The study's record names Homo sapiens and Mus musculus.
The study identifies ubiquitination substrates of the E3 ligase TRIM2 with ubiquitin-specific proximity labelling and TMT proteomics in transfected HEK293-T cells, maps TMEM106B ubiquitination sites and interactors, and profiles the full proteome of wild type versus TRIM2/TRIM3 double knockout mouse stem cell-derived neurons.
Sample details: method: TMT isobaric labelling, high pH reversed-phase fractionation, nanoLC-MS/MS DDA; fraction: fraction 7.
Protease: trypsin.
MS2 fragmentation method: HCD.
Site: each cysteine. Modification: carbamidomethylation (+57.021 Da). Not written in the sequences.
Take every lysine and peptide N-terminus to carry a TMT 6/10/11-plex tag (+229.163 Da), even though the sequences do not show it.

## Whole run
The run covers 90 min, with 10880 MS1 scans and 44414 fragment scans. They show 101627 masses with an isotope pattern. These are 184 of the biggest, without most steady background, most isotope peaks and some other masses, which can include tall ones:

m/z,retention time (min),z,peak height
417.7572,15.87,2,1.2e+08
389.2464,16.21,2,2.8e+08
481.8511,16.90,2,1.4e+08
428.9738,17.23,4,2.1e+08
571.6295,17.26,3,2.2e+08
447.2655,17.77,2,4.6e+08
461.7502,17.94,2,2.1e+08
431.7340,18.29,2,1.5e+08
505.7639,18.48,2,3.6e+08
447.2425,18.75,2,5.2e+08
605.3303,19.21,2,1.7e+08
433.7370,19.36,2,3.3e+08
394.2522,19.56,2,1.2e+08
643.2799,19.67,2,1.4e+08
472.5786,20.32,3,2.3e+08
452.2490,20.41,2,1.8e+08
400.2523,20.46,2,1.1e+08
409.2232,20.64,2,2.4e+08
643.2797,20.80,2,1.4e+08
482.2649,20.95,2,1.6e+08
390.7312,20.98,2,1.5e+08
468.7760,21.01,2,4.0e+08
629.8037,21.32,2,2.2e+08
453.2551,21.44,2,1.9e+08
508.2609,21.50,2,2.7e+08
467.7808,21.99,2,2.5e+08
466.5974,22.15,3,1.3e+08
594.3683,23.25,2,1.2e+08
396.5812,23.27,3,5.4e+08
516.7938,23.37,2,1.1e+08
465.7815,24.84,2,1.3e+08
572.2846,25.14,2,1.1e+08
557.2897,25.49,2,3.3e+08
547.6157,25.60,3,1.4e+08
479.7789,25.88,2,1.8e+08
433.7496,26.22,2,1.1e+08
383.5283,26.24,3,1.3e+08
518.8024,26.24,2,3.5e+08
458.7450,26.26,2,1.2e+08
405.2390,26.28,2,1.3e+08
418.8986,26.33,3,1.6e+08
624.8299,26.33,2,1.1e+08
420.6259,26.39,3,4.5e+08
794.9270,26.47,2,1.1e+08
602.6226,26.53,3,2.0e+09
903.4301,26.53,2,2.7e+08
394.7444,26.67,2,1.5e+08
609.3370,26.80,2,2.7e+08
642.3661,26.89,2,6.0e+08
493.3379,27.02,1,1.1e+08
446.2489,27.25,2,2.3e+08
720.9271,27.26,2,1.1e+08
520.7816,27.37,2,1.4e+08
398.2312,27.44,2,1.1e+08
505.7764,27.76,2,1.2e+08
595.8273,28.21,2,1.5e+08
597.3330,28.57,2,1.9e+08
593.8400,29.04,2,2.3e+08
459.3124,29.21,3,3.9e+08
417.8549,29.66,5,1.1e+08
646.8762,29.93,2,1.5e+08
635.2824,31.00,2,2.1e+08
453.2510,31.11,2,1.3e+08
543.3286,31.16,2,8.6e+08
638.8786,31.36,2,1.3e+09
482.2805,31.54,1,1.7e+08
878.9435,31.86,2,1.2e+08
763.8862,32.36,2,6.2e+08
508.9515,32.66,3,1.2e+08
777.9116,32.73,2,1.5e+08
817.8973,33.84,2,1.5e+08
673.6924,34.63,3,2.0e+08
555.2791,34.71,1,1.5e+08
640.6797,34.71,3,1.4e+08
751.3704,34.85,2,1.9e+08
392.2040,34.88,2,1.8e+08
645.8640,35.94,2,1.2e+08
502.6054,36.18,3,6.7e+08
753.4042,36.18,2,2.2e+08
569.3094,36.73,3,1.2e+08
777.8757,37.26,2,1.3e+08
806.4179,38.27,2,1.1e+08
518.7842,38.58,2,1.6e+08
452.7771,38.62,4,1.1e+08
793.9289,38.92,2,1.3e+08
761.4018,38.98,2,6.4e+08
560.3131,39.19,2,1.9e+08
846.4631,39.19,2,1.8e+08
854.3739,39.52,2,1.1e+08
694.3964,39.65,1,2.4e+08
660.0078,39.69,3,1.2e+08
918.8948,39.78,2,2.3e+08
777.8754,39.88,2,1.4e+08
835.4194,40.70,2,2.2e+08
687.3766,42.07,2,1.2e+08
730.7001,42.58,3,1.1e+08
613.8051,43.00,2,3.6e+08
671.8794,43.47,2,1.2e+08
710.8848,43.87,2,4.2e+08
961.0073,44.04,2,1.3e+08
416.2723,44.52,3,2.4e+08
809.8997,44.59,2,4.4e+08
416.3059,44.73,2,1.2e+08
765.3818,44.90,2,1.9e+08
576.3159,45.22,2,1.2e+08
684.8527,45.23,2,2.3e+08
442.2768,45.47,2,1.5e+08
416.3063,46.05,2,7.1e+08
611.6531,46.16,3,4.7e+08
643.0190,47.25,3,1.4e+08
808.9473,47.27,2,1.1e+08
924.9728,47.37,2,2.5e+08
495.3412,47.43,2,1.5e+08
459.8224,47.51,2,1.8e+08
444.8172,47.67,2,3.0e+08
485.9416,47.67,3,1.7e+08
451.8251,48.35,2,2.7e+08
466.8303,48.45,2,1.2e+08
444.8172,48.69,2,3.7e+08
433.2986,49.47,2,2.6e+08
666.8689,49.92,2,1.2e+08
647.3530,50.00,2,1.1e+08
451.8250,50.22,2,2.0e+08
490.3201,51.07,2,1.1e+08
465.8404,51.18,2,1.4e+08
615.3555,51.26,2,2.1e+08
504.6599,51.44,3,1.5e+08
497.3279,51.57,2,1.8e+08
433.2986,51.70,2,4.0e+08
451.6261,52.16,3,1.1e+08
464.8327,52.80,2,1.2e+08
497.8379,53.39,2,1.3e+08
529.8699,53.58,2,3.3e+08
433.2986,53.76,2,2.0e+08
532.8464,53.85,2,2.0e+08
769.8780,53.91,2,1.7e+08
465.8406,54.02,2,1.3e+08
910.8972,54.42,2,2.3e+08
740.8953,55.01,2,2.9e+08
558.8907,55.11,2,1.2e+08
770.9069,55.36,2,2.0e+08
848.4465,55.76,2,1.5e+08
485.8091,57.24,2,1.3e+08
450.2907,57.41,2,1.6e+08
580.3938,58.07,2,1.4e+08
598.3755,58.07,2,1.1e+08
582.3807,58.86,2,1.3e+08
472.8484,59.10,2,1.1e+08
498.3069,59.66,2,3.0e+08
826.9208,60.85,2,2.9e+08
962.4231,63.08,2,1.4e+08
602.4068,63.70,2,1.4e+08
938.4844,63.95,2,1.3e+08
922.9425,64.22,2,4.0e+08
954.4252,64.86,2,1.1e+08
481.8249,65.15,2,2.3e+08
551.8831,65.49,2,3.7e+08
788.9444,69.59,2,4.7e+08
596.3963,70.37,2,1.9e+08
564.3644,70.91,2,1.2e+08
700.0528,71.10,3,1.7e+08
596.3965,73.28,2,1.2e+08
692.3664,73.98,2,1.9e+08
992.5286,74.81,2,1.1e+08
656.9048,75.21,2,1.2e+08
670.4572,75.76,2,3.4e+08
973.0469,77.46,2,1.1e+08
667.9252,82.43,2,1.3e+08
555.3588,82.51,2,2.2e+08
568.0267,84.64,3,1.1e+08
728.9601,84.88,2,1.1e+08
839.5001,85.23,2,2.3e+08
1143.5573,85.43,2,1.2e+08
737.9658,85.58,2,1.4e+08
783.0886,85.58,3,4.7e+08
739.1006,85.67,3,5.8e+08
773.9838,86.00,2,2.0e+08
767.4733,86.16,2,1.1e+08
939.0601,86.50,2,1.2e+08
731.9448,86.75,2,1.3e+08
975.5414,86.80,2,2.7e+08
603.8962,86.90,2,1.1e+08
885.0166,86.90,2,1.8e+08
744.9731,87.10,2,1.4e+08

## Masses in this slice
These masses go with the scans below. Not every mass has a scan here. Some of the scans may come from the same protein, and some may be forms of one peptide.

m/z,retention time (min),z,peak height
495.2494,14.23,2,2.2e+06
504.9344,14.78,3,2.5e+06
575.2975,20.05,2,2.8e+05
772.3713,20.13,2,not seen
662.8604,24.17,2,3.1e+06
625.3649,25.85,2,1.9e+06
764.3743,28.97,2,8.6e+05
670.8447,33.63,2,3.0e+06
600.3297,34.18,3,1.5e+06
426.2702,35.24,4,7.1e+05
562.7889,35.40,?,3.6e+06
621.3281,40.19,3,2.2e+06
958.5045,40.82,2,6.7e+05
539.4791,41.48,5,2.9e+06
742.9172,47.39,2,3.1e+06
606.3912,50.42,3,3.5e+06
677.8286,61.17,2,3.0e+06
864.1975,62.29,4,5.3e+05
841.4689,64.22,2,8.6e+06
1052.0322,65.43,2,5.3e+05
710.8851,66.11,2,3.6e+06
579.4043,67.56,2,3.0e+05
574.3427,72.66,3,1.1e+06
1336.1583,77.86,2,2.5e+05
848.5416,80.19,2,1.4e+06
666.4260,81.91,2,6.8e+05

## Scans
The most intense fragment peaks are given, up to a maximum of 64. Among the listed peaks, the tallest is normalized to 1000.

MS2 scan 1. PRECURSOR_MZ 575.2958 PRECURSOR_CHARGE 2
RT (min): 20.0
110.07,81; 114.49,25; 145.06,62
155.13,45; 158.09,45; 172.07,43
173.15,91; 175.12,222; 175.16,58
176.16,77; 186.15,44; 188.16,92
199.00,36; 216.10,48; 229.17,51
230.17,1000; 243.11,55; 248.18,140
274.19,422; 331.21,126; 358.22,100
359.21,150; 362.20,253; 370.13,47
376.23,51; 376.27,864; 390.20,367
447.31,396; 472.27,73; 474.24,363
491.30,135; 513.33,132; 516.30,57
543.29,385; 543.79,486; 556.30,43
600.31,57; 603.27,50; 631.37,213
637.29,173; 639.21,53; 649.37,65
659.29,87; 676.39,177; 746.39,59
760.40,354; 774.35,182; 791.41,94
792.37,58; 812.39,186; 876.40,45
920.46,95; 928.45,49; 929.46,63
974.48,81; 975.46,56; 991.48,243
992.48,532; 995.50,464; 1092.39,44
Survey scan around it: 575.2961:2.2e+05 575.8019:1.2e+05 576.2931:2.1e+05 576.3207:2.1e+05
Proposed peptide: no confident match

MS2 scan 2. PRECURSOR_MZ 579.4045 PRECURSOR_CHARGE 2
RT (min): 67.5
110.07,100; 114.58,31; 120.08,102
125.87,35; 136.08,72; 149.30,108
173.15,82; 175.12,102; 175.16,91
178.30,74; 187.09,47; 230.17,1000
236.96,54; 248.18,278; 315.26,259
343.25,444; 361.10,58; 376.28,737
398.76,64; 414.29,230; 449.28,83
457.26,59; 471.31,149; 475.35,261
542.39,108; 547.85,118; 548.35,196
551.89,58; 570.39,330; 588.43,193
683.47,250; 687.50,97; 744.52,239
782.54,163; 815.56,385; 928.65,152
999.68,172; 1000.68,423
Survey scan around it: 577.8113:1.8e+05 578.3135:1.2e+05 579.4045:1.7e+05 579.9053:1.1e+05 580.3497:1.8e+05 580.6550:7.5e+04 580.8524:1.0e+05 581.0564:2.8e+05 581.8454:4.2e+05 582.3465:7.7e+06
Proposed peptide: LAGVIVK, probability 90%; or LAGVLVK, probability 10%
The sequence fits with Ile and with Leu.
Protein: Integrator complex subunit 13 (IntS13, Q8QZV7) (or a close relative)
Annotation, taking the likeliest candidate: 230.17: intact tag; 315.26: a1; 343.25: b1; 376.28: y1; 414.29: b2; 471.31: b3; 475.35: y2; 542.39: a4; 570.39: b4; 588.43: y3; 683.47: b5; 687.50: y4; 744.52: y5; 782.54: b6; 815.56: y6

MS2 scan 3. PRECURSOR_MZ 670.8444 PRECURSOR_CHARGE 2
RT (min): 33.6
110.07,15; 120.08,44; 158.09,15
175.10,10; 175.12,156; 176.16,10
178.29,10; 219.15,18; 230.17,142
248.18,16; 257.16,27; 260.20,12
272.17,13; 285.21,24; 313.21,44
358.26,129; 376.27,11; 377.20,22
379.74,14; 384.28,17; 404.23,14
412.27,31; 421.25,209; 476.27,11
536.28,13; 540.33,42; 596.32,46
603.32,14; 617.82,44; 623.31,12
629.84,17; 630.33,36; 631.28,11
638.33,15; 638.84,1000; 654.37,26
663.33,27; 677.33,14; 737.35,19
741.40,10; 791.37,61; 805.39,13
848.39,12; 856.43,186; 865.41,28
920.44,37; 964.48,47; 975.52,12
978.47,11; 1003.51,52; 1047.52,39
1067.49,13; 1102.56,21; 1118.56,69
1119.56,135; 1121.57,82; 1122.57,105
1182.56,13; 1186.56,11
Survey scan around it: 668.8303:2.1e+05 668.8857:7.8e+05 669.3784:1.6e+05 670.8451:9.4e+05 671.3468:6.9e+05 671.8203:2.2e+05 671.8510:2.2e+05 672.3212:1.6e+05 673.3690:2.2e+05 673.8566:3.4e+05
Proposed peptide: M[+15.9949]VQNSDFVR, probability 99%
Protein: Peptidyl-prolyl cis-trans isomerase FKBP10 (Fkbp10, Q61576)
Annotation: 120.08: immonium F; 158.09: y1-NH3; 175.12: y1; 230.17: intact tag; 257.16: y2-NH3; 377.20: b1; 404.23: y3-NH3; 412.27: b2-CH4SO; 421.25: y3; 476.27: b2; 536.28: y4; 540.33: b3-CH4SO; 623.31: y5; 638.84: prec-CH4SO 2+; 654.37: b4-CH4SO; 737.35: y6; 741.40: b5-CH4SO; 848.39: y7-NH3; 856.43: b6-CH4SO; 865.41: y7; 920.44: b6; 964.48: y8; 1003.51: b7-CH4SO; 1067.49: b7

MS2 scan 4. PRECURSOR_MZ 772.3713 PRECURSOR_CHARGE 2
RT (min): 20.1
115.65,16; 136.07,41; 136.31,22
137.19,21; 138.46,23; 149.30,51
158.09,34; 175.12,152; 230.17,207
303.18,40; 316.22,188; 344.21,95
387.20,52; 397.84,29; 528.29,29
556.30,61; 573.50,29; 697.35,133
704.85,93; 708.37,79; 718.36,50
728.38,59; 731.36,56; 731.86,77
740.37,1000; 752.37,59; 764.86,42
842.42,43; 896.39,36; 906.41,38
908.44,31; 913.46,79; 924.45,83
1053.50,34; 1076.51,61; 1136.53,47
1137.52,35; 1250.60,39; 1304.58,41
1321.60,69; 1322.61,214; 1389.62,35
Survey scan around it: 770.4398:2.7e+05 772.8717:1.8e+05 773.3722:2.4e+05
Proposed peptide: NM[+15.9949]EATNAYTQR, probability 99%
Protein: Leucine zipper protein 1 (Luzp1, Q8R4U7)
Annotation: 136.07: immonium Y; 158.09: y1-NH3; 175.12: y1; 230.17: intact tag; 303.18: y2; 316.22: a1; 344.21: b1; 387.20: y3-NH3; 728.38: b5-CH4SO; 740.37: prec-CH4SO 2+; 752.37: y6; 842.42: b6-CH4SO; 906.41: b6; 913.46: b7-CH4SO; 924.45: y8; 1053.50: y9; 1076.51: b8-CH4SO; 1136.53: y10-CH4SO

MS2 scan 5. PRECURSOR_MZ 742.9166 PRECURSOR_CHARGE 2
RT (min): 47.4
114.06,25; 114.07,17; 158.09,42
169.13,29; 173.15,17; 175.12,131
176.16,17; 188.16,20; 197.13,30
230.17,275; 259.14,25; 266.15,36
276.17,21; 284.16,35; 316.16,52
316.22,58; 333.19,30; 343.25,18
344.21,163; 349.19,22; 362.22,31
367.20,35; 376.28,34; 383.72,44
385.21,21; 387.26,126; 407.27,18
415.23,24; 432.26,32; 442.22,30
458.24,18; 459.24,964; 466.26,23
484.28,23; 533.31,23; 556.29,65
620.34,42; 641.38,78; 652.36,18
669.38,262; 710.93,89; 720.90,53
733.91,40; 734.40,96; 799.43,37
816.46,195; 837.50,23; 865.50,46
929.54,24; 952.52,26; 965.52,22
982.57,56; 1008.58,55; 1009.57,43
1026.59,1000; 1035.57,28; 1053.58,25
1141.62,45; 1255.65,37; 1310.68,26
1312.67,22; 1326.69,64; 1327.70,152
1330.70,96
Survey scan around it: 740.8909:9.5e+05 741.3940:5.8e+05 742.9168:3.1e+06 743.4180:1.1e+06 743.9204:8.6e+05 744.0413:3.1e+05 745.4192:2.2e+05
Proposed peptide: NDPLPVSTVGTR, probability 99%
Protein: Integrator complex subunit 13 (IntS13, Q8QZV7)
Annotation: 158.09: y1-NH3; 169.13: int PV-CO; 175.12: y1; 197.13: int PV; 230.17: intact tag; 259.14: y2-NH3; 266.15: int PVS-H2O; 276.17: y2; 284.16: int PVS; 316.16: y3-NH3; 316.22: a1; 333.19: y3; 344.21: b1; 385.21: int PVST; 407.27: int PLPV; 415.23: y4-NH3; 432.26: y4; 442.22: b2-NH3; 459.24: b2; 484.28: int PVSTV; 533.31: y5; 556.29: b3; 620.34: y6; 641.38: a4; 669.38: b4; 733.91: prec-H2O 2+; 734.40: prec-NH3 2+; 799.43: y8-NH3; 816.46: y8; 865.50: b6; 929.54: y9; 952.52: b7; 1008.58: y10-H2O; 1009.57: y10-NH3; 1026.59: y10; 1035.57: b8-H2O; 1053.58: b8; 1141.62: y11

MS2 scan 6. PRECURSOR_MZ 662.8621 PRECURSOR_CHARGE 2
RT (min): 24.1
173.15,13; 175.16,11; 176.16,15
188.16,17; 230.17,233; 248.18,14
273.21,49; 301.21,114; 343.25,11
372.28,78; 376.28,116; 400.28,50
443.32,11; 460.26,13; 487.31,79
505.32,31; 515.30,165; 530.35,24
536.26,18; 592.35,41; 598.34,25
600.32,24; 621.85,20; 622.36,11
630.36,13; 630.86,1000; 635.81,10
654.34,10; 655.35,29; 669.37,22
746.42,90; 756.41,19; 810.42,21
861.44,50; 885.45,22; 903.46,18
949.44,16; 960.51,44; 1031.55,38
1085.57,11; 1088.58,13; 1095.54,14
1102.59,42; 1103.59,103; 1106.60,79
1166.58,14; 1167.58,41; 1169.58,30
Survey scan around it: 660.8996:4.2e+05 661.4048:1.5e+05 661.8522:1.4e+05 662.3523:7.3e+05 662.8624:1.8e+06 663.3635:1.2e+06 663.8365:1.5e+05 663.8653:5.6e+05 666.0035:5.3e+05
Proposed peptide: AVDM[+15.9949]ASEK, probability 99%
Protein: SAP domain-containing ribonucleoprotein (Sarnp, Q9D1J3)
Annotation: 230.17: intact tag; 273.21: a1; 301.21: b1; 372.28: a2; 376.28: y1; 400.28: b2; 487.31: a3; 505.32: y2; 515.30: b3; 592.35: y3; 598.34: b4-CH4SO; 630.86: prec-CH4SO 2+; 654.34: prec-NH3 2+; 669.37: b5-CH4SO; 746.42: y5-CH4SO; 756.41: b6-CH4SO; 810.42: y5; 861.44: y6-CH4SO; 885.45: b7-CH4SO; 960.51: y7-CH4SO

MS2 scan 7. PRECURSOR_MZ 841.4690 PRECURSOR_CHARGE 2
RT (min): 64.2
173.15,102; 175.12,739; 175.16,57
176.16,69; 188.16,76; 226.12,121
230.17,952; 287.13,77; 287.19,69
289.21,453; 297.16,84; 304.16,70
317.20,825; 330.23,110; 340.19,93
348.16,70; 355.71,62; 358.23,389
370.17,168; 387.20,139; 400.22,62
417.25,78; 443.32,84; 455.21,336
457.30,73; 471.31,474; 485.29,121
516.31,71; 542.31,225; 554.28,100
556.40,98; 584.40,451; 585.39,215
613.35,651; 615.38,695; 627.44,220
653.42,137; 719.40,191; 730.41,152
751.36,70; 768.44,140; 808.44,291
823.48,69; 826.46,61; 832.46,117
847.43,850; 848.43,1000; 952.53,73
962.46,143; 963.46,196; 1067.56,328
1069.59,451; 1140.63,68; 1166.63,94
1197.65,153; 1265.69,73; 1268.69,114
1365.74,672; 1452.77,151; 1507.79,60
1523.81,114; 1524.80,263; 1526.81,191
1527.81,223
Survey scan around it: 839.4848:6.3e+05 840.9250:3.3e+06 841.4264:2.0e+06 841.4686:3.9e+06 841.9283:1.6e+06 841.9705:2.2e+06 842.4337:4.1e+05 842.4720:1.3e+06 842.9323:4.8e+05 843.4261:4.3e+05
Proposed peptide: SPAGAPLEDVVIER, probability 99%
Protein: Peptidyl-prolyl cis-trans isomerase FKBP10 (Fkbp10, Q61576)
Annotation: 175.12: y1; 226.12: int PAG; 230.17: intact tag; 287.13: y2-NH3; 289.21: a1; 297.16: int PAGA; 304.16: y2; 317.20: b1; 340.19: int PLE; 400.22: y3-NH3; 417.25: y3; 455.21: int PLED; 457.30: a3; 485.29: b3; 516.31: y4; 542.31: b4; 554.28: int PLEDV; 613.35: b5; 615.38: y5; 730.41: y6; 823.48: b7; 832.46: prec-H2O 2+; 952.53: b8; 1067.56: b9; 1069.59: y9; 1140.63: y10; 1166.63: b10; 1197.65: y11; 1265.69: b11; 1268.69: y12; 1365.74: y13

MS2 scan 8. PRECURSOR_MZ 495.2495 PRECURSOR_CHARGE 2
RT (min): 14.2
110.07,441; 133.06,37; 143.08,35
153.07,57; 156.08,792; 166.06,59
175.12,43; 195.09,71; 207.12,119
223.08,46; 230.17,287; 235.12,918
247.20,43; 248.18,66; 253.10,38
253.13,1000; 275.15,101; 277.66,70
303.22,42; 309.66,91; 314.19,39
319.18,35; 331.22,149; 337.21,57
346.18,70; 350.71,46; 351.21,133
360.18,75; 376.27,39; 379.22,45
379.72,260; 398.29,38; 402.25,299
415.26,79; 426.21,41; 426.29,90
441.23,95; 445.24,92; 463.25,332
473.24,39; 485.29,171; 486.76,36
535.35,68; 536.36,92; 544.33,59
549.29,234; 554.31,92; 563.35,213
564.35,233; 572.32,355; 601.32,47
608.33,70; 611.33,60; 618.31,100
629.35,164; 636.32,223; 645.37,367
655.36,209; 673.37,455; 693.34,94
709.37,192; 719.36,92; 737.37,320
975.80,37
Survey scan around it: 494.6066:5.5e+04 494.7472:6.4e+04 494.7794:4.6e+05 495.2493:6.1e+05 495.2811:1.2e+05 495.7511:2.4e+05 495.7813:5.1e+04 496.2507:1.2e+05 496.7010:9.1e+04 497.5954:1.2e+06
Proposed peptide: TAM[+15.9949]STPH, probability 99%
Protein: Moesin (Msn, P26041)
Annotation: 110.07: immonium H; 156.08: y1; 230.17: intact tag; 235.12: y2-H2O; 253.13: y2; 303.22: a1; 331.22: b1; 402.25: b2; 463.25: prec-CH4SO 2+; 485.29: b3-CH4SO; 549.29: b3; 572.32: b4-CH4SO; 608.33: a4; 618.31: b4-H2O; 636.32: b4; 673.37: b5-CH4SO; 709.37: a5; 719.36: b5-H2O; 737.37: b5

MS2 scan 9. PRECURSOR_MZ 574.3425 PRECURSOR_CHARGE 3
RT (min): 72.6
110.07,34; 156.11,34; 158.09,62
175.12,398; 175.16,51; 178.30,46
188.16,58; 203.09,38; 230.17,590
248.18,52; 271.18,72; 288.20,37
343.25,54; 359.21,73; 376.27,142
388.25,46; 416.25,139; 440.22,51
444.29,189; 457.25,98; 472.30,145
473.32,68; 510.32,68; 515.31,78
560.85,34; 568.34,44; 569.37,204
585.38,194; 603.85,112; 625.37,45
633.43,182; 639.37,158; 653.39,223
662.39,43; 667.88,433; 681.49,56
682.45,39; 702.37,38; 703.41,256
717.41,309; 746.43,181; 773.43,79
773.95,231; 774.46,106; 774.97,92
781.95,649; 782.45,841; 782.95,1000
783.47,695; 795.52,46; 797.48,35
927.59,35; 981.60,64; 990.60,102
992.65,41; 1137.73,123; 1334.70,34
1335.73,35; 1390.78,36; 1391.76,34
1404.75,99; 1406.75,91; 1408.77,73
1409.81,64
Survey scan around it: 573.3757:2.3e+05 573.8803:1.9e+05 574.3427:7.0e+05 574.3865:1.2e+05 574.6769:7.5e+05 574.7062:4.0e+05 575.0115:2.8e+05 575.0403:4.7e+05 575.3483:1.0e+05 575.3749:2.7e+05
Proposed peptide: WVFKEEGVLR, probability 99%
Protein: Dolichyl-diphosphooligosaccharide--protein glycosyltransferase 48 kDa subunit (Ddost, O54734)
Annotation: 158.09: y1-NH3; 175.12: y1; 230.17: intact tag; 271.18: y2-NH3; 288.20: y2; 388.25: a1; 416.25: b1; 444.29: y4; 510.32: b4 2+; 515.31: b2; 568.34: prec-H2O 3+; 603.85: y8 2+; 639.37: b6 2+; 653.39: y9 2+; 662.39: b3; 667.88: b7 2+; 702.37: y6; 717.41: b8 2+; 773.95: b9 2+
Further peaks fit a co-eluting peptide: ELLPLIKPQGR/3 at m/z 574.71, with 457.25: y4; 472.30: b2; 585.38: b3; 795.52: b5; 927.59: y6; 1137.73: y8

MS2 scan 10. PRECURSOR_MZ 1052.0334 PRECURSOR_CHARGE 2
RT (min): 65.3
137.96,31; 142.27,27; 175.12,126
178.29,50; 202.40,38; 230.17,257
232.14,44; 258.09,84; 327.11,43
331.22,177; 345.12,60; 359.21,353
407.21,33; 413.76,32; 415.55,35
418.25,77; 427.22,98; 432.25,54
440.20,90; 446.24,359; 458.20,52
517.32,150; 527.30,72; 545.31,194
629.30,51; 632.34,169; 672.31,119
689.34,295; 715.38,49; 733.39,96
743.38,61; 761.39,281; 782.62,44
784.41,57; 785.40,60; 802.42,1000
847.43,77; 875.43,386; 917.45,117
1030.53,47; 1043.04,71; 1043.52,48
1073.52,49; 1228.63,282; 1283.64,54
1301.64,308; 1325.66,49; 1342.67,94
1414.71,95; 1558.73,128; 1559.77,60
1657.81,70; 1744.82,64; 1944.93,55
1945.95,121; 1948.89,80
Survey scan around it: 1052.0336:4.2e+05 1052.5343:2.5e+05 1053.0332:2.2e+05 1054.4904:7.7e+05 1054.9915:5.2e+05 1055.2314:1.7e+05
Proposed peptide: ESVSENPTLDLPCSIGR, probability 99%
Protein: Metal-response element-binding transcription factor 2 (Mtf2, Q02395)
Annotation: 175.12: y1; 230.17: intact tag; 232.14: y2; 258.09: int PC; 327.11: int PCS-H2O; 331.22: a1; 345.12: int PCS; 359.21: b1; 418.25: a2; 427.22: int PTLD; 432.25: y4; 446.24: b2; 458.20: int LPCS; 517.32: a3; 527.30: b3-H2O; 545.31: b3; 632.34: b4; 672.31: y6-NH3; 689.34: y6; 733.39: a5; 743.38: b5-H2O; 761.39: b5; 784.41: y7-H2O; 785.40: y7-NH3; 802.42: y7; 847.43: a6; 875.43: b6; 917.45: y8; 1030.53: y9; 1043.52: prec-NH3 2+; 1073.52: b8; 1228.63: y11; 1283.64: b10-H2O; 1301.64: b10; 1325.66: y12-NH3; 1342.67: y12; 1414.71: b11; 1558.73: y14; 1657.81: y15; 1744.82: y16

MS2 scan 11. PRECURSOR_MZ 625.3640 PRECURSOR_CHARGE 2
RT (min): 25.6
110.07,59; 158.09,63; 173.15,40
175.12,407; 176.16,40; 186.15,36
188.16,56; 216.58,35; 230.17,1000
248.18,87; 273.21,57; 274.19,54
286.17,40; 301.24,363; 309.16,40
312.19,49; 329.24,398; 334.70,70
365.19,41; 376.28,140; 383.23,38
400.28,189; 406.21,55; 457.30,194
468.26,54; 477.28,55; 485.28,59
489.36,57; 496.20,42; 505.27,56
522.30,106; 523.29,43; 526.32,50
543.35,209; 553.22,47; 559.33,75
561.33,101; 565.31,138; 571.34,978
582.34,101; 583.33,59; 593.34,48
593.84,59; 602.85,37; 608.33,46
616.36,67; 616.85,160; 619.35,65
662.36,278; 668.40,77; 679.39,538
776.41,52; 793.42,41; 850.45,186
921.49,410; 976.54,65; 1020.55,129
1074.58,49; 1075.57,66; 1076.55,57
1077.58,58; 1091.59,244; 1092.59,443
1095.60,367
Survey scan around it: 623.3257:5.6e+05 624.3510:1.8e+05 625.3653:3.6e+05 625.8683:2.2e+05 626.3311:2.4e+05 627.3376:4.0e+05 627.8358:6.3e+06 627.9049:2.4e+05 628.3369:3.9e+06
Proposed peptide: VAGNPPPNVR, probability 99%
Protein: Tyrosine-protein kinase transmembrane receptor ROR2 (Ror2, Q9Z138)
Annotation: 158.09: y1-NH3; 175.12: y1; 230.17: intact tag; 274.19: y2; 301.24: a1; 309.16: int NPP; 329.24: b1; 400.28: b2; 406.21: int NPPP; 457.30: b3; 468.26: y4-NH3; 485.28: y4; 505.27: int PPPNV; 543.35: a4; 565.31: y5-NH3; 571.34: b4; 582.34: y5; 616.36: prec-H2O 2+; 616.85: prec-NH3 2+; 662.36: y6-NH3; 668.40: b5; 679.39: y6; 776.41: y7-NH3; 793.42: y7; 850.45: y8; 921.49: y9; 976.54: b8

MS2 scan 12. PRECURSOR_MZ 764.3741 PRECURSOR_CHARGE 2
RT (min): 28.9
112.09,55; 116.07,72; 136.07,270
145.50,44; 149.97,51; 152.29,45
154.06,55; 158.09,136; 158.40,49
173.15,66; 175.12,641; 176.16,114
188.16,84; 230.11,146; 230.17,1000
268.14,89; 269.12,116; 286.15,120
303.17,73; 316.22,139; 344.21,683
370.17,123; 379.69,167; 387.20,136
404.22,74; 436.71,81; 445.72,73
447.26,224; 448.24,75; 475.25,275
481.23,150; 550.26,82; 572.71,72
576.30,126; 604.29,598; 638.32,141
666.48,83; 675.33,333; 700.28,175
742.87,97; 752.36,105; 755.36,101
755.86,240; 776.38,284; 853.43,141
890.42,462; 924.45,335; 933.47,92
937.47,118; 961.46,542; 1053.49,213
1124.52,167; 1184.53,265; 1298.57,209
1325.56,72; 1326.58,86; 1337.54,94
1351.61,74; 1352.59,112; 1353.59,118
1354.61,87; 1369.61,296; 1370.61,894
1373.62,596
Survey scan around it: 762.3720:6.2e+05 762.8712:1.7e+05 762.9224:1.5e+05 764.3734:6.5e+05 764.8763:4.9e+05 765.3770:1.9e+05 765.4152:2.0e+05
Compared with scan 4, the neutral mass is about 15.99 Da lighter. Recurring here: that scan's b1, y1, y2, y6, y8 and y9. Moved by the same mass: scan 4's b6 to 890.42.
Proposed peptide: NMEATNAYTQR, probability 99%
Protein: Leucine zipper protein 1 (Luzp1, Q8R4U7)
Annotation: 112.09: immonium R-NH3; 136.07: immonium Y; 158.09: y1-NH3; 175.12: y1; 230.11: int TQ; 230.17: intact tag; 286.15: y2-NH3; 303.17: y2; 316.22: a1; 344.21: b1; 387.20: y3-NH3; 404.22: y3; 447.26: a2; 475.25: b2; 550.26: y4-NH3; 576.30: a3; 604.29: b3; 638.32: y5; 675.33: b4; 752.36: y6; 755.36: prec-H2O 2+; 755.86: prec-NH3 2+; 776.38: b5; 853.43: y7; 890.42: b6; 924.45: y8; 961.46: b7; 1053.49: y9; 1124.52: b8; 1184.53: y10

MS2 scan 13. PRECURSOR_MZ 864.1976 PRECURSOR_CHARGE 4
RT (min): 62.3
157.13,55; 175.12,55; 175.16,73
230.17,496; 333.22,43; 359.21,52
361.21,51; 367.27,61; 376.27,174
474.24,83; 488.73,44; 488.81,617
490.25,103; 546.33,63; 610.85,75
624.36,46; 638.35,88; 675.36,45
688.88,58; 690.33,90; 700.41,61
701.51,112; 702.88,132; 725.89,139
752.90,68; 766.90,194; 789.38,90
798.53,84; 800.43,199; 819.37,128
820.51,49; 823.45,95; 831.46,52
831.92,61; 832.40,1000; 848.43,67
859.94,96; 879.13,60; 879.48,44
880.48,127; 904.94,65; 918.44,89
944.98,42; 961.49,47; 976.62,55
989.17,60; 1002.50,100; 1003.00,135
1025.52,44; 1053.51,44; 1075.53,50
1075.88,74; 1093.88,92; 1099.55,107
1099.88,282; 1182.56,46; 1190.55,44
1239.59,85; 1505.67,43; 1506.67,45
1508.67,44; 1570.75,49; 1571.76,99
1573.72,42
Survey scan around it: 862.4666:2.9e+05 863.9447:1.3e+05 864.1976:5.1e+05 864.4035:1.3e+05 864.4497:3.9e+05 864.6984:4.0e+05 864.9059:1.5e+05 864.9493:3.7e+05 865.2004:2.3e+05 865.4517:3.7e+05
Proposed peptide: MEAEEVKEQINEDTEEDGGEKK, probability 99%
Protein: High mobility group nucleosome-binding domain-containing protein 5 (Hmgn5, Q9JL35)
Annotation: 230.17: intact tag; 333.22: a1; 361.21: b1; 367.27: y2 2+; 376.27: y1; 488.81: y5 2+; 490.25: b2; 546.33: y6 2+; 610.85: y7 2+; 638.35: b7 2+; 675.36: y8 2+; 690.33: b4; 702.88: b8 2+; 725.89: y9 2+; 766.90: b9 2+; 819.37: b5; 823.45: b10 2+; 859.94: prec-NH3 4+; 879.13: y17 3+; 880.48: b11 2+; 904.94: y12 2+; 918.44: b6; 944.98: b12 2+; 961.49: y13 2+; 976.62: y5; 1002.50: b13 2+; 1003.00: b13 2+ M+1; 1025.52: y14 2+; 1239.59: b17 2+

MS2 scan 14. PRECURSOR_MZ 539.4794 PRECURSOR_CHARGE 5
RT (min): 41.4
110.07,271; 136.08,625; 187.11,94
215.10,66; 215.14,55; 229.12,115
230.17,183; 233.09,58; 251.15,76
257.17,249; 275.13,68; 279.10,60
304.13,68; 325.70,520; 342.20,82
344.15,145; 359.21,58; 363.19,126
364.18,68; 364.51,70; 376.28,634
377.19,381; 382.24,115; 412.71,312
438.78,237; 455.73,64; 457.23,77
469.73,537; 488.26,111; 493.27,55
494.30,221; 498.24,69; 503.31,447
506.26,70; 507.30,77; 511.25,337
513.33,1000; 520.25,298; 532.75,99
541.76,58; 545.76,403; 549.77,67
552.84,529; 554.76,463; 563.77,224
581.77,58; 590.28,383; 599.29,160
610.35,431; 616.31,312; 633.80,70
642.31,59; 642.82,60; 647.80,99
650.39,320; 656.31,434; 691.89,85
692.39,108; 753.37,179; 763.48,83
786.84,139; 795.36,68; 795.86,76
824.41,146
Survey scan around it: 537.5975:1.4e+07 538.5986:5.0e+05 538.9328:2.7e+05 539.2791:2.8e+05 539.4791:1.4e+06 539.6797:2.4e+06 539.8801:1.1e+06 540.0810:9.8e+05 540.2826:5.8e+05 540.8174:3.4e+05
Proposed peptide: EEQHANTSANYDVELLHHK, probability 99%
Protein: Integrator complex subunit 13 (IntS13, Q8QZV7)
Annotation: 110.07: immonium H; 136.08: immonium Y; 187.11: int DV-CO; 215.10: int DV; 229.12: int VE; 230.17: intact tag; 251.15: int LH; 257.17: y2 2+; 275.13: int HH; 279.10: int YD; 325.70: y3 2+; 342.20: int VEL; 344.15: int DVE; 359.21: b1; 376.28: y1; 377.19: b4 2+; 382.24: y4 2+; 412.71: b5 2+; 438.78: y5 2+; 457.23: int DVEL; 469.73: b6 2+; 488.26: b2; 493.27: int ELLH; 494.30: y6-H2O 2+; 503.31: y6 2+; 511.25: b7-H2O 2+; 513.33: y2; 520.25: b7 2+; 552.84: y7 2+; 554.76: b8-H2O 2+; 563.77: b8 2+; 590.28: b9-H2O 2+; 599.29: b9 2+; 610.35: y8 2+; 616.31: b3; 647.80: b10-NH3 2+; 650.39: y3; 656.31: b10 2+; 691.89: y9 2+; 692.39: y9 2+ M+1; 753.37: b4; 763.48: y4; 786.84: b12-NH3 2+; 795.36: b12 2+; 795.86: b12 2+ M+1; 824.41: b5

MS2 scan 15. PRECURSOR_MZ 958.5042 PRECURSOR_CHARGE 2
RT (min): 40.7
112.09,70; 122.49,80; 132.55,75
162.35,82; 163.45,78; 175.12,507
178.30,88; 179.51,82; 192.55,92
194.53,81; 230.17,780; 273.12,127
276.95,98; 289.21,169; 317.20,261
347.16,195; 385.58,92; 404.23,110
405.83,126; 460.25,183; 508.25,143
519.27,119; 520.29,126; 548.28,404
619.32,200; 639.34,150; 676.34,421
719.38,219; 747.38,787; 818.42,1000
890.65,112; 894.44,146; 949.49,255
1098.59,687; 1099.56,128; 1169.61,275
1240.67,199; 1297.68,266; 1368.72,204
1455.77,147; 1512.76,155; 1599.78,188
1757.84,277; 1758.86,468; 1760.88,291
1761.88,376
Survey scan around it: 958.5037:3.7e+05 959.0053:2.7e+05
Proposed peptide: SSGSAGAAPGSQGVLIGDR, probability 99%
Protein: Cyclin-L2 (Ccnl2, Q9JJA7)
Annotation: 112.09: immonium R-NH3; 175.12: y1; 230.17: intact tag; 273.12: y2-NH3; 289.21: a1; 317.20: b1; 347.16: y3; 404.23: b2; 460.25: y4; 520.29: a4; 548.28: b4; 619.32: b5; 676.34: b6; 719.38: y16-H2O 2+; 747.38: b7; 818.42: b8; 949.49: prec-H2O 2+; 1098.59: y11; 1169.61: y12; 1240.67: y13; 1297.68: y14; 1368.72: y15; 1455.77: y16; 1512.76: y17; 1599.78: y18

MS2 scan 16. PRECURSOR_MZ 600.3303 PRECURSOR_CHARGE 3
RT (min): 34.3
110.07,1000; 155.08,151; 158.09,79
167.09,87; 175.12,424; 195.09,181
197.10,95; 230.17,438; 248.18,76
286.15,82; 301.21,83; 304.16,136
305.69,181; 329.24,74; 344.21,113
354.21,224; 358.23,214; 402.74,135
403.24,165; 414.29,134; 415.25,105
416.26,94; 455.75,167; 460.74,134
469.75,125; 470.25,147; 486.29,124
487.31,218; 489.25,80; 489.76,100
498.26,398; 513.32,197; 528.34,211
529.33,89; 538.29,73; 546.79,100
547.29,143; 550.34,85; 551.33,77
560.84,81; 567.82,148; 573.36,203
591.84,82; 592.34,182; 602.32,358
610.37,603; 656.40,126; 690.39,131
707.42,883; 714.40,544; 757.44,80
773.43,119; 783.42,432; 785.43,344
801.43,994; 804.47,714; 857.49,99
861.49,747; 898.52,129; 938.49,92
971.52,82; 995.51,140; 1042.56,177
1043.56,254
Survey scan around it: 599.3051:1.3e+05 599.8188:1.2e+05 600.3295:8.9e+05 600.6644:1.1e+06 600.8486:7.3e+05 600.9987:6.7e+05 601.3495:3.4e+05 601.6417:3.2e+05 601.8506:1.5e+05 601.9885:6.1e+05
Proposed peptide: QQDLSHGPPPPQLR, probability 99%
Protein: Transcription factor SPT20 homolog (Supt20h, Q7TT00)
Annotation: 110.07: immonium H; 155.08: int GP; 158.09: y1-NH3; 167.09: int HG-CO; 175.12: y1; 195.09: int HG; 230.17: intact tag; 305.69: y5 2+; 354.21: y6 2+; 358.23: b1; 402.74: y7 2+; 416.26: y3; 460.74: b6-H2O 2+; 469.75: b6 2+; 470.25: b6 2+ M+1; 486.29: b2; 489.25: b7-H2O 2+; 498.26: b7 2+; 513.32: y4; 546.79: b8 2+; 610.37: y5; 690.39: y6-NH3; 707.42: y6; 714.40: b4; 773.43: a5; 783.42: b5-H2O; 801.43: b5; 804.47: y7; 861.49: y8; 938.49: b6; 995.51: b7

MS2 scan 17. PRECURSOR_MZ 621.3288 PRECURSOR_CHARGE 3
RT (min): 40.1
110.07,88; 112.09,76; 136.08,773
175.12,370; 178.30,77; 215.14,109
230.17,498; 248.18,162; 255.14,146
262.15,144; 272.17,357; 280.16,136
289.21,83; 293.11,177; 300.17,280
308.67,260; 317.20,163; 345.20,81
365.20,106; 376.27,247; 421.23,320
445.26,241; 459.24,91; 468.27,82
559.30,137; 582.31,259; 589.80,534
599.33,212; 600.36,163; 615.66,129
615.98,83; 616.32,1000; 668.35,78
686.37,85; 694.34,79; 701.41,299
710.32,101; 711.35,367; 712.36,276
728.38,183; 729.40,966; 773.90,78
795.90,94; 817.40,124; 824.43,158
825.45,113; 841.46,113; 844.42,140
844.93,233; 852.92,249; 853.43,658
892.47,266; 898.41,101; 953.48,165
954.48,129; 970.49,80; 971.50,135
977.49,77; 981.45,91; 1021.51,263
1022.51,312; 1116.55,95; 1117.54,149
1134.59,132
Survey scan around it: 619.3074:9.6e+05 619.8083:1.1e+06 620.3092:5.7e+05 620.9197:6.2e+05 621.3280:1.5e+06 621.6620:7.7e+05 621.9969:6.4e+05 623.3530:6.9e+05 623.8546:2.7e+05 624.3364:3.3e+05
Proposed peptide: SQNGLYEIENGRPR, probability 99%
Protein: ADP-ribose pyrophosphatase, mitochondrial (Nudt9, Q8BVU5)
Annotation: 112.09: immonium R-NH3; 136.08: immonium Y; 175.12: y1; 230.17: intact tag; 255.14: y2-NH3; 272.17: y2; 289.21: a1; 293.11: int YE; 300.17: y5 2+; 317.20: b1; 421.23: y7 2+; 445.26: b2; 468.27: y4-NH3; 559.30: b3; 582.31: y5-NH3; 599.33: y5; 615.66: prec-NH3 3+; 616.32: b4; 701.41: a5; 711.35: y6-NH3; 728.38: y6; 729.40: b5; 795.90: b12 2+; 824.43: y7-NH3; 841.46: y7; 844.42: b13 2+; 844.93: b13 2+ M+1; 892.47: b6; 953.48: y8-NH3; 970.49: y8; 1021.51: b7; 1022.51: b7 M+1; 1116.55: y9-NH3; 1134.59: b8

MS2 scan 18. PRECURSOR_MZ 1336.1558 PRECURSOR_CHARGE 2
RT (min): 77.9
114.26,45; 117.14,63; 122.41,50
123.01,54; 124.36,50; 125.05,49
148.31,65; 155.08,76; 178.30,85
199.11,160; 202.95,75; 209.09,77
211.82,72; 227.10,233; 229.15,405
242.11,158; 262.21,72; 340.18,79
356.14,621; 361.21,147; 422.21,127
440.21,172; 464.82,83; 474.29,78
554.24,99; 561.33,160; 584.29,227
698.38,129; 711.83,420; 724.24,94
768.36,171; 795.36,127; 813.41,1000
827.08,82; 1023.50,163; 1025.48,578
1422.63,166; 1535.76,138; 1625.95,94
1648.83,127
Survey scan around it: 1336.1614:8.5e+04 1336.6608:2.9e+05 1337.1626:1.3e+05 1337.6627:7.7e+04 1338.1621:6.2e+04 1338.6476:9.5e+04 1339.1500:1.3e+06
Proposed peptide: MLSHDPDPNGELLPGSPTPEEPI, probability 99%
Protein: Monocarboxylate transporter 8 (Slc16a2, O70324)
Annotation: 155.08: int PG; 199.11: int PT; 209.09: int PE-H2O; 227.10: int PE; 229.15: y2; 242.11: int PGS; 340.18: y3-H2O; 356.14: int PEE; 361.21: b1; 440.21: int PGSPT; 474.29: b2; 554.24: int PTPEE; 561.33: b3; 584.29: y5; 698.38: b4; 711.83: b11 2+; 768.36: b12 2+; 813.41: b5; 1023.50: y10; 1025.48: b7; 1422.63: b11; 1535.76: b12; 1648.83: b13

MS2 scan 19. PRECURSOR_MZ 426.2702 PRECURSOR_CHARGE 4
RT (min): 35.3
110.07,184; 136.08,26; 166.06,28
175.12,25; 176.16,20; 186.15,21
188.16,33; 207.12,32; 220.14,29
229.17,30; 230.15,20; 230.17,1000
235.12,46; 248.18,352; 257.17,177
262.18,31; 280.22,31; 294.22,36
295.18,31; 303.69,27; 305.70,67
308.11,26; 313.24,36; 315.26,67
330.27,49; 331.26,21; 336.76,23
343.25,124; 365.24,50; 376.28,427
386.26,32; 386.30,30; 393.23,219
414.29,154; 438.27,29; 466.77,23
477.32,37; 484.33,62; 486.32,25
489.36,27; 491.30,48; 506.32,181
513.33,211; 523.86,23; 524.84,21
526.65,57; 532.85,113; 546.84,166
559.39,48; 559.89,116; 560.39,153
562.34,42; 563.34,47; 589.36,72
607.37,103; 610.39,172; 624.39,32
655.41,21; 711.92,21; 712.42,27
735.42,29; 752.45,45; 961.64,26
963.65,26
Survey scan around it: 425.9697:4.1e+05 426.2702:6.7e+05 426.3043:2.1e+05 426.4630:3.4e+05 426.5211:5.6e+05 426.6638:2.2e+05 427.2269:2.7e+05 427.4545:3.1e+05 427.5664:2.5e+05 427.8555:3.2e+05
Proposed peptide: YLTQKPHK, probability 99%
Protein: Cyclin-L2 (Ccnl2, Q9JJA7)
Annotation: 110.07: immonium H; 136.08: immonium Y; 230.17: intact tag; 257.17: y2 2+; 305.70: y3 2+; 365.24: a1; 376.28: y1; 393.23: b1; 484.33: y4 2+; 506.32: b2; 513.33: y2; 546.84: b5 2+; 589.36: b3-H2O; 607.37: b3; 610.39: y3; 735.42: b4

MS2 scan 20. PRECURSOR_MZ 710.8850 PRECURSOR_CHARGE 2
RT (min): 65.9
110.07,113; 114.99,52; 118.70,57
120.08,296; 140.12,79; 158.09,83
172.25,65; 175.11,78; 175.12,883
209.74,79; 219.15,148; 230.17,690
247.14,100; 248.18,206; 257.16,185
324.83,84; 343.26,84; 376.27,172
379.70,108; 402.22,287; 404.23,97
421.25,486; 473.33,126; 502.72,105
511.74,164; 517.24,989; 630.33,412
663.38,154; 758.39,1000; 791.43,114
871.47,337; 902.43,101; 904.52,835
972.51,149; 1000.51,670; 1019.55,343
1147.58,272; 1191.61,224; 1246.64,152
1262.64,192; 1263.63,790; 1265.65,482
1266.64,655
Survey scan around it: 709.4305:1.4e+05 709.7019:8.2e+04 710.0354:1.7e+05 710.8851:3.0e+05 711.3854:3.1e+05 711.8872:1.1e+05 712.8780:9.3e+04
Proposed peptide: GDDIQLEFVR, probability 99%
Protein: Dolichyl-diphosphooligosaccharide--protein glycosyltransferase 48 kDa subunit (Ddost, O54734)
Annotation: 120.08: immonium F; 158.09: y1-NH3; 175.12: y1; 219.15: int FV-CO; 230.17: intact tag; 247.14: int FV; 257.16: y2-NH3; 402.22: b2; 421.25: y3; 517.24: b3; 630.33: b4; 663.38: y5; 758.39: b5; 791.43: y6; 871.47: b6; 904.52: y7; 972.51: a7; 1000.51: b7; 1019.55: y8; 1147.58: b8; 1246.64: b9

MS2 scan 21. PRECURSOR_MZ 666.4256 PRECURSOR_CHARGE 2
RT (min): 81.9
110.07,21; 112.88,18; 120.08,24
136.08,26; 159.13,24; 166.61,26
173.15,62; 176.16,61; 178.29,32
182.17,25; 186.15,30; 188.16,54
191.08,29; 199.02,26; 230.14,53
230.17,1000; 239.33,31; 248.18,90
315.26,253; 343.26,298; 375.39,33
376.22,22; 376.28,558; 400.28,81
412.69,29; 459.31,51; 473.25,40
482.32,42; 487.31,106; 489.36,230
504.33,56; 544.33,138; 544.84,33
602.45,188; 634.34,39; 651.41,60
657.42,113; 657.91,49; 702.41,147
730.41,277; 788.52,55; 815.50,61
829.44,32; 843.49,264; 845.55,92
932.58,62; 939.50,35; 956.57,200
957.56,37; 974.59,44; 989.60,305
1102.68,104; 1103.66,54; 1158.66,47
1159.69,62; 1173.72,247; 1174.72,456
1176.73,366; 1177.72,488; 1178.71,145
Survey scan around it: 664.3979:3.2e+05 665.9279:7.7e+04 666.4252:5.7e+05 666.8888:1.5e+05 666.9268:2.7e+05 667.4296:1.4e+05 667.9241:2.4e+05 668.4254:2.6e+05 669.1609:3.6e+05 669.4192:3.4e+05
Proposed peptide: IGSGWLIK, probability 99%
Protein: Peptidyl-prolyl cis-trans isomerase FKBP10 (Fkbp10, Q61576)
Annotation: 230.17: intact tag; 315.26: a1; 343.26: b1; 376.28: y1; 400.28: b2; 459.31: a3; 487.31: b3; 489.36: y2; 544.33: b4; 602.45: y3; 657.42: prec-H2O 2+; 657.91: prec-NH3 2+; 702.41: a5; 730.41: b5; 788.52: y4; 815.50: a6; 843.49: b6; 845.55: y5; 932.58: y6; 956.57: b7; 989.60: y7

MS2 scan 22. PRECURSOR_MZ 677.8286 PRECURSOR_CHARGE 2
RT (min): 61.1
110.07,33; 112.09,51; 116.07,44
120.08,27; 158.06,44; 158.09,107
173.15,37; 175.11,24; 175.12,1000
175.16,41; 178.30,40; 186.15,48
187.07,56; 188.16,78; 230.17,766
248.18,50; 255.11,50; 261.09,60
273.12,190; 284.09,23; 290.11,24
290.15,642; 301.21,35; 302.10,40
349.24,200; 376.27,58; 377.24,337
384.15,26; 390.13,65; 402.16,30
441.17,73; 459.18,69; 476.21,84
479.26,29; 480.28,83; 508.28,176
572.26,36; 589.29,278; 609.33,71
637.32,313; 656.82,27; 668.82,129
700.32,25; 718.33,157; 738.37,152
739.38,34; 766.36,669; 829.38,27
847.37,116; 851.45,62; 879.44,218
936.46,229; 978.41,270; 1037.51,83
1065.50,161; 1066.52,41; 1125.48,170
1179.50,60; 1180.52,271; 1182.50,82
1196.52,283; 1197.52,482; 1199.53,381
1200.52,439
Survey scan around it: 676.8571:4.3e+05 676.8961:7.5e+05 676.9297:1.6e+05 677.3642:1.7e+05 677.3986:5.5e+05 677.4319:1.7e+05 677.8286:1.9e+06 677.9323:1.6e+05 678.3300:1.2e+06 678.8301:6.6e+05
Proposed peptide: FMEELGEDR, probability 99%
Protein: Tyrosine-protein kinase transmembrane receptor ROR2 (Ror2, Q9Z138)
Annotation: 112.09: immonium R-NH3; 120.08: immonium F; 158.09: y1-NH3; 175.12: y1; 187.07: int GE; 230.17: intact tag; 261.09: int ME; 273.12: y2-NH3; 284.09: int GED-H2O; 290.15: y2; 302.10: int GED; 349.24: a1; 377.24: b1; 390.13: int MEE; 402.16: y3-NH3; 459.18: y4-NH3; 476.21: y4; 480.28: a2; 508.28: b2; 572.26: y5-NH3; 589.29: y5; 609.33: a3; 637.32: b3; 668.82: prec-H2O 2+; 700.32: y6-H2O; 718.33: y6; 738.37: a4; 766.36: b4; 829.38: y7-H2O; 847.37: y7; 851.45: a5; 879.44: b5; 936.46: b6; 978.41: y8; 1037.51: a7; 1065.50: b7; 1180.52: b8

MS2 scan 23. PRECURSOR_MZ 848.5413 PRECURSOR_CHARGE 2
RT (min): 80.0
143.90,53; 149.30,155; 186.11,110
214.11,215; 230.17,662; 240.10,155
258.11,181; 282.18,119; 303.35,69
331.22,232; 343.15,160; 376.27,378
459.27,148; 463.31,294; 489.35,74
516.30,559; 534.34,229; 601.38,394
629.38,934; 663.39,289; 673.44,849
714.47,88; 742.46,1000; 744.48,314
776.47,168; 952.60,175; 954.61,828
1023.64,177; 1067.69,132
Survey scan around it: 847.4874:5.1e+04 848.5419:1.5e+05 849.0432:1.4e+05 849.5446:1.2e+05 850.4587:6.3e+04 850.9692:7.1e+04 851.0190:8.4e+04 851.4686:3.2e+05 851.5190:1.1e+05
Proposed peptide: TQGIIPLAPISK, probability 99%
Protein: Integrator complex subunit 13 (IntS13, Q8QZV7)
Annotation: 230.17: intact tag; 282.18: int PLA; 331.22: b1; 376.27: y1; 459.27: b2; 463.31: y2; 516.30: b3; 601.38: a4; 629.38: b4; 673.44: y4; 742.46: b5; 744.48: y5; 952.60: b7; 954.61: y7; 1023.64: b8; 1067.69: y8

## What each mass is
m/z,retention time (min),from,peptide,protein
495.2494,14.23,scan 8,TAM[+15.9949]STPH,Msn
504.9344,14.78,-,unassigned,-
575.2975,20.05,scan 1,unassigned,-
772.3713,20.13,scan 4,NM[+15.9949]EATNAYTQR,Luzp1
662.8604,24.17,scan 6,AVDM[+15.9949]ASEK,Sarnp
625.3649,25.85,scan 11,VAGNPPPNVR,Ror2
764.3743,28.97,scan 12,NMEATNAYTQR,Luzp1
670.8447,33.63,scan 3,M[+15.9949]VQNSDFVR,Fkbp10
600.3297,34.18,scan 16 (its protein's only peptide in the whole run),QQDLSHGPPPPQLR,Supt20h (rests on one peptide)
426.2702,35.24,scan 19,YLTQKPHK,Ccnl2
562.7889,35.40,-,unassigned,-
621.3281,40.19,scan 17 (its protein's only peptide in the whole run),SQNGLYEIENGRPR,Nudt9 (rests on one peptide)
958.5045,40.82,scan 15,SSGSAGAAPGSQGVLIGDR,Ccnl2
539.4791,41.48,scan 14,EEQHANTSANYDVELLHHK,IntS13
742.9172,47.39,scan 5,NDPLPVSTVGTR,IntS13
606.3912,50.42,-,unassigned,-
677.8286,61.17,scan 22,FMEELGEDR,Ror2
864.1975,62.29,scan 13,MEAEEVKEQINEDTEEDGGEKK,Hmgn5
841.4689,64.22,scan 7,SPAGAPLEDVVIER,Fkbp10
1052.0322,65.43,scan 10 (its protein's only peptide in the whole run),ESVSENPTLDLPCSIGR,Mtf2 (rests on one peptide)
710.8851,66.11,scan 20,GDDIQLEFVR,Ddost
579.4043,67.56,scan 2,LAGVIVK,IntS13 (or a close relative)
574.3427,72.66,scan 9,WVFKEEGVLR,Ddost
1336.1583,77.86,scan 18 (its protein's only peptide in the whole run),MLSHDPDPNGELLPGSPTPEEPI,Slc16a2 (rests on one peptide)
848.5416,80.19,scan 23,TQGIIPLAPISK,IntS13
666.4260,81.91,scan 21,IGSGWLIK,Fkbp10

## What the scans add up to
- Scans 2, 5, 14 and 23: 4 peptides of Integrator complex subunit 13 (IntS13, Q8QZV7). These scans cover residues 38-49, 269-287, 477-483 and 508-519 of its 732 residues. 1 of the peptides could also come from a close relative.
- Scans 3, 7 and 21: 3 peptides of Peptidyl-prolyl cis-trans isomerase FKBP10 (Fkbp10, Q61576). These scans cover residues 34-47, 169-177 and 204-211 of its 581 residues.
- Scans 9 and 20: 2 peptides of Dolichyl-diphosphooligosaccharide--protein glycosyltransferase 48 kDa subunit (Ddost, O54734). These scans cover residues 283-292 and 335-344 of its 441 residues.
- Scans 11 and 22: 2 peptides of Tyrosine-protein kinase transmembrane receptor ROR2 (Ror2, Q9Z138). These scans cover residues 85-94 and 475-483 of its 944 residues.
- Scans 15 and 19: 2 peptides of Cyclin-L2 (Ccnl2, Q9JJA7). These scans cover residues 20-38 and 451-458 of its 518 residues.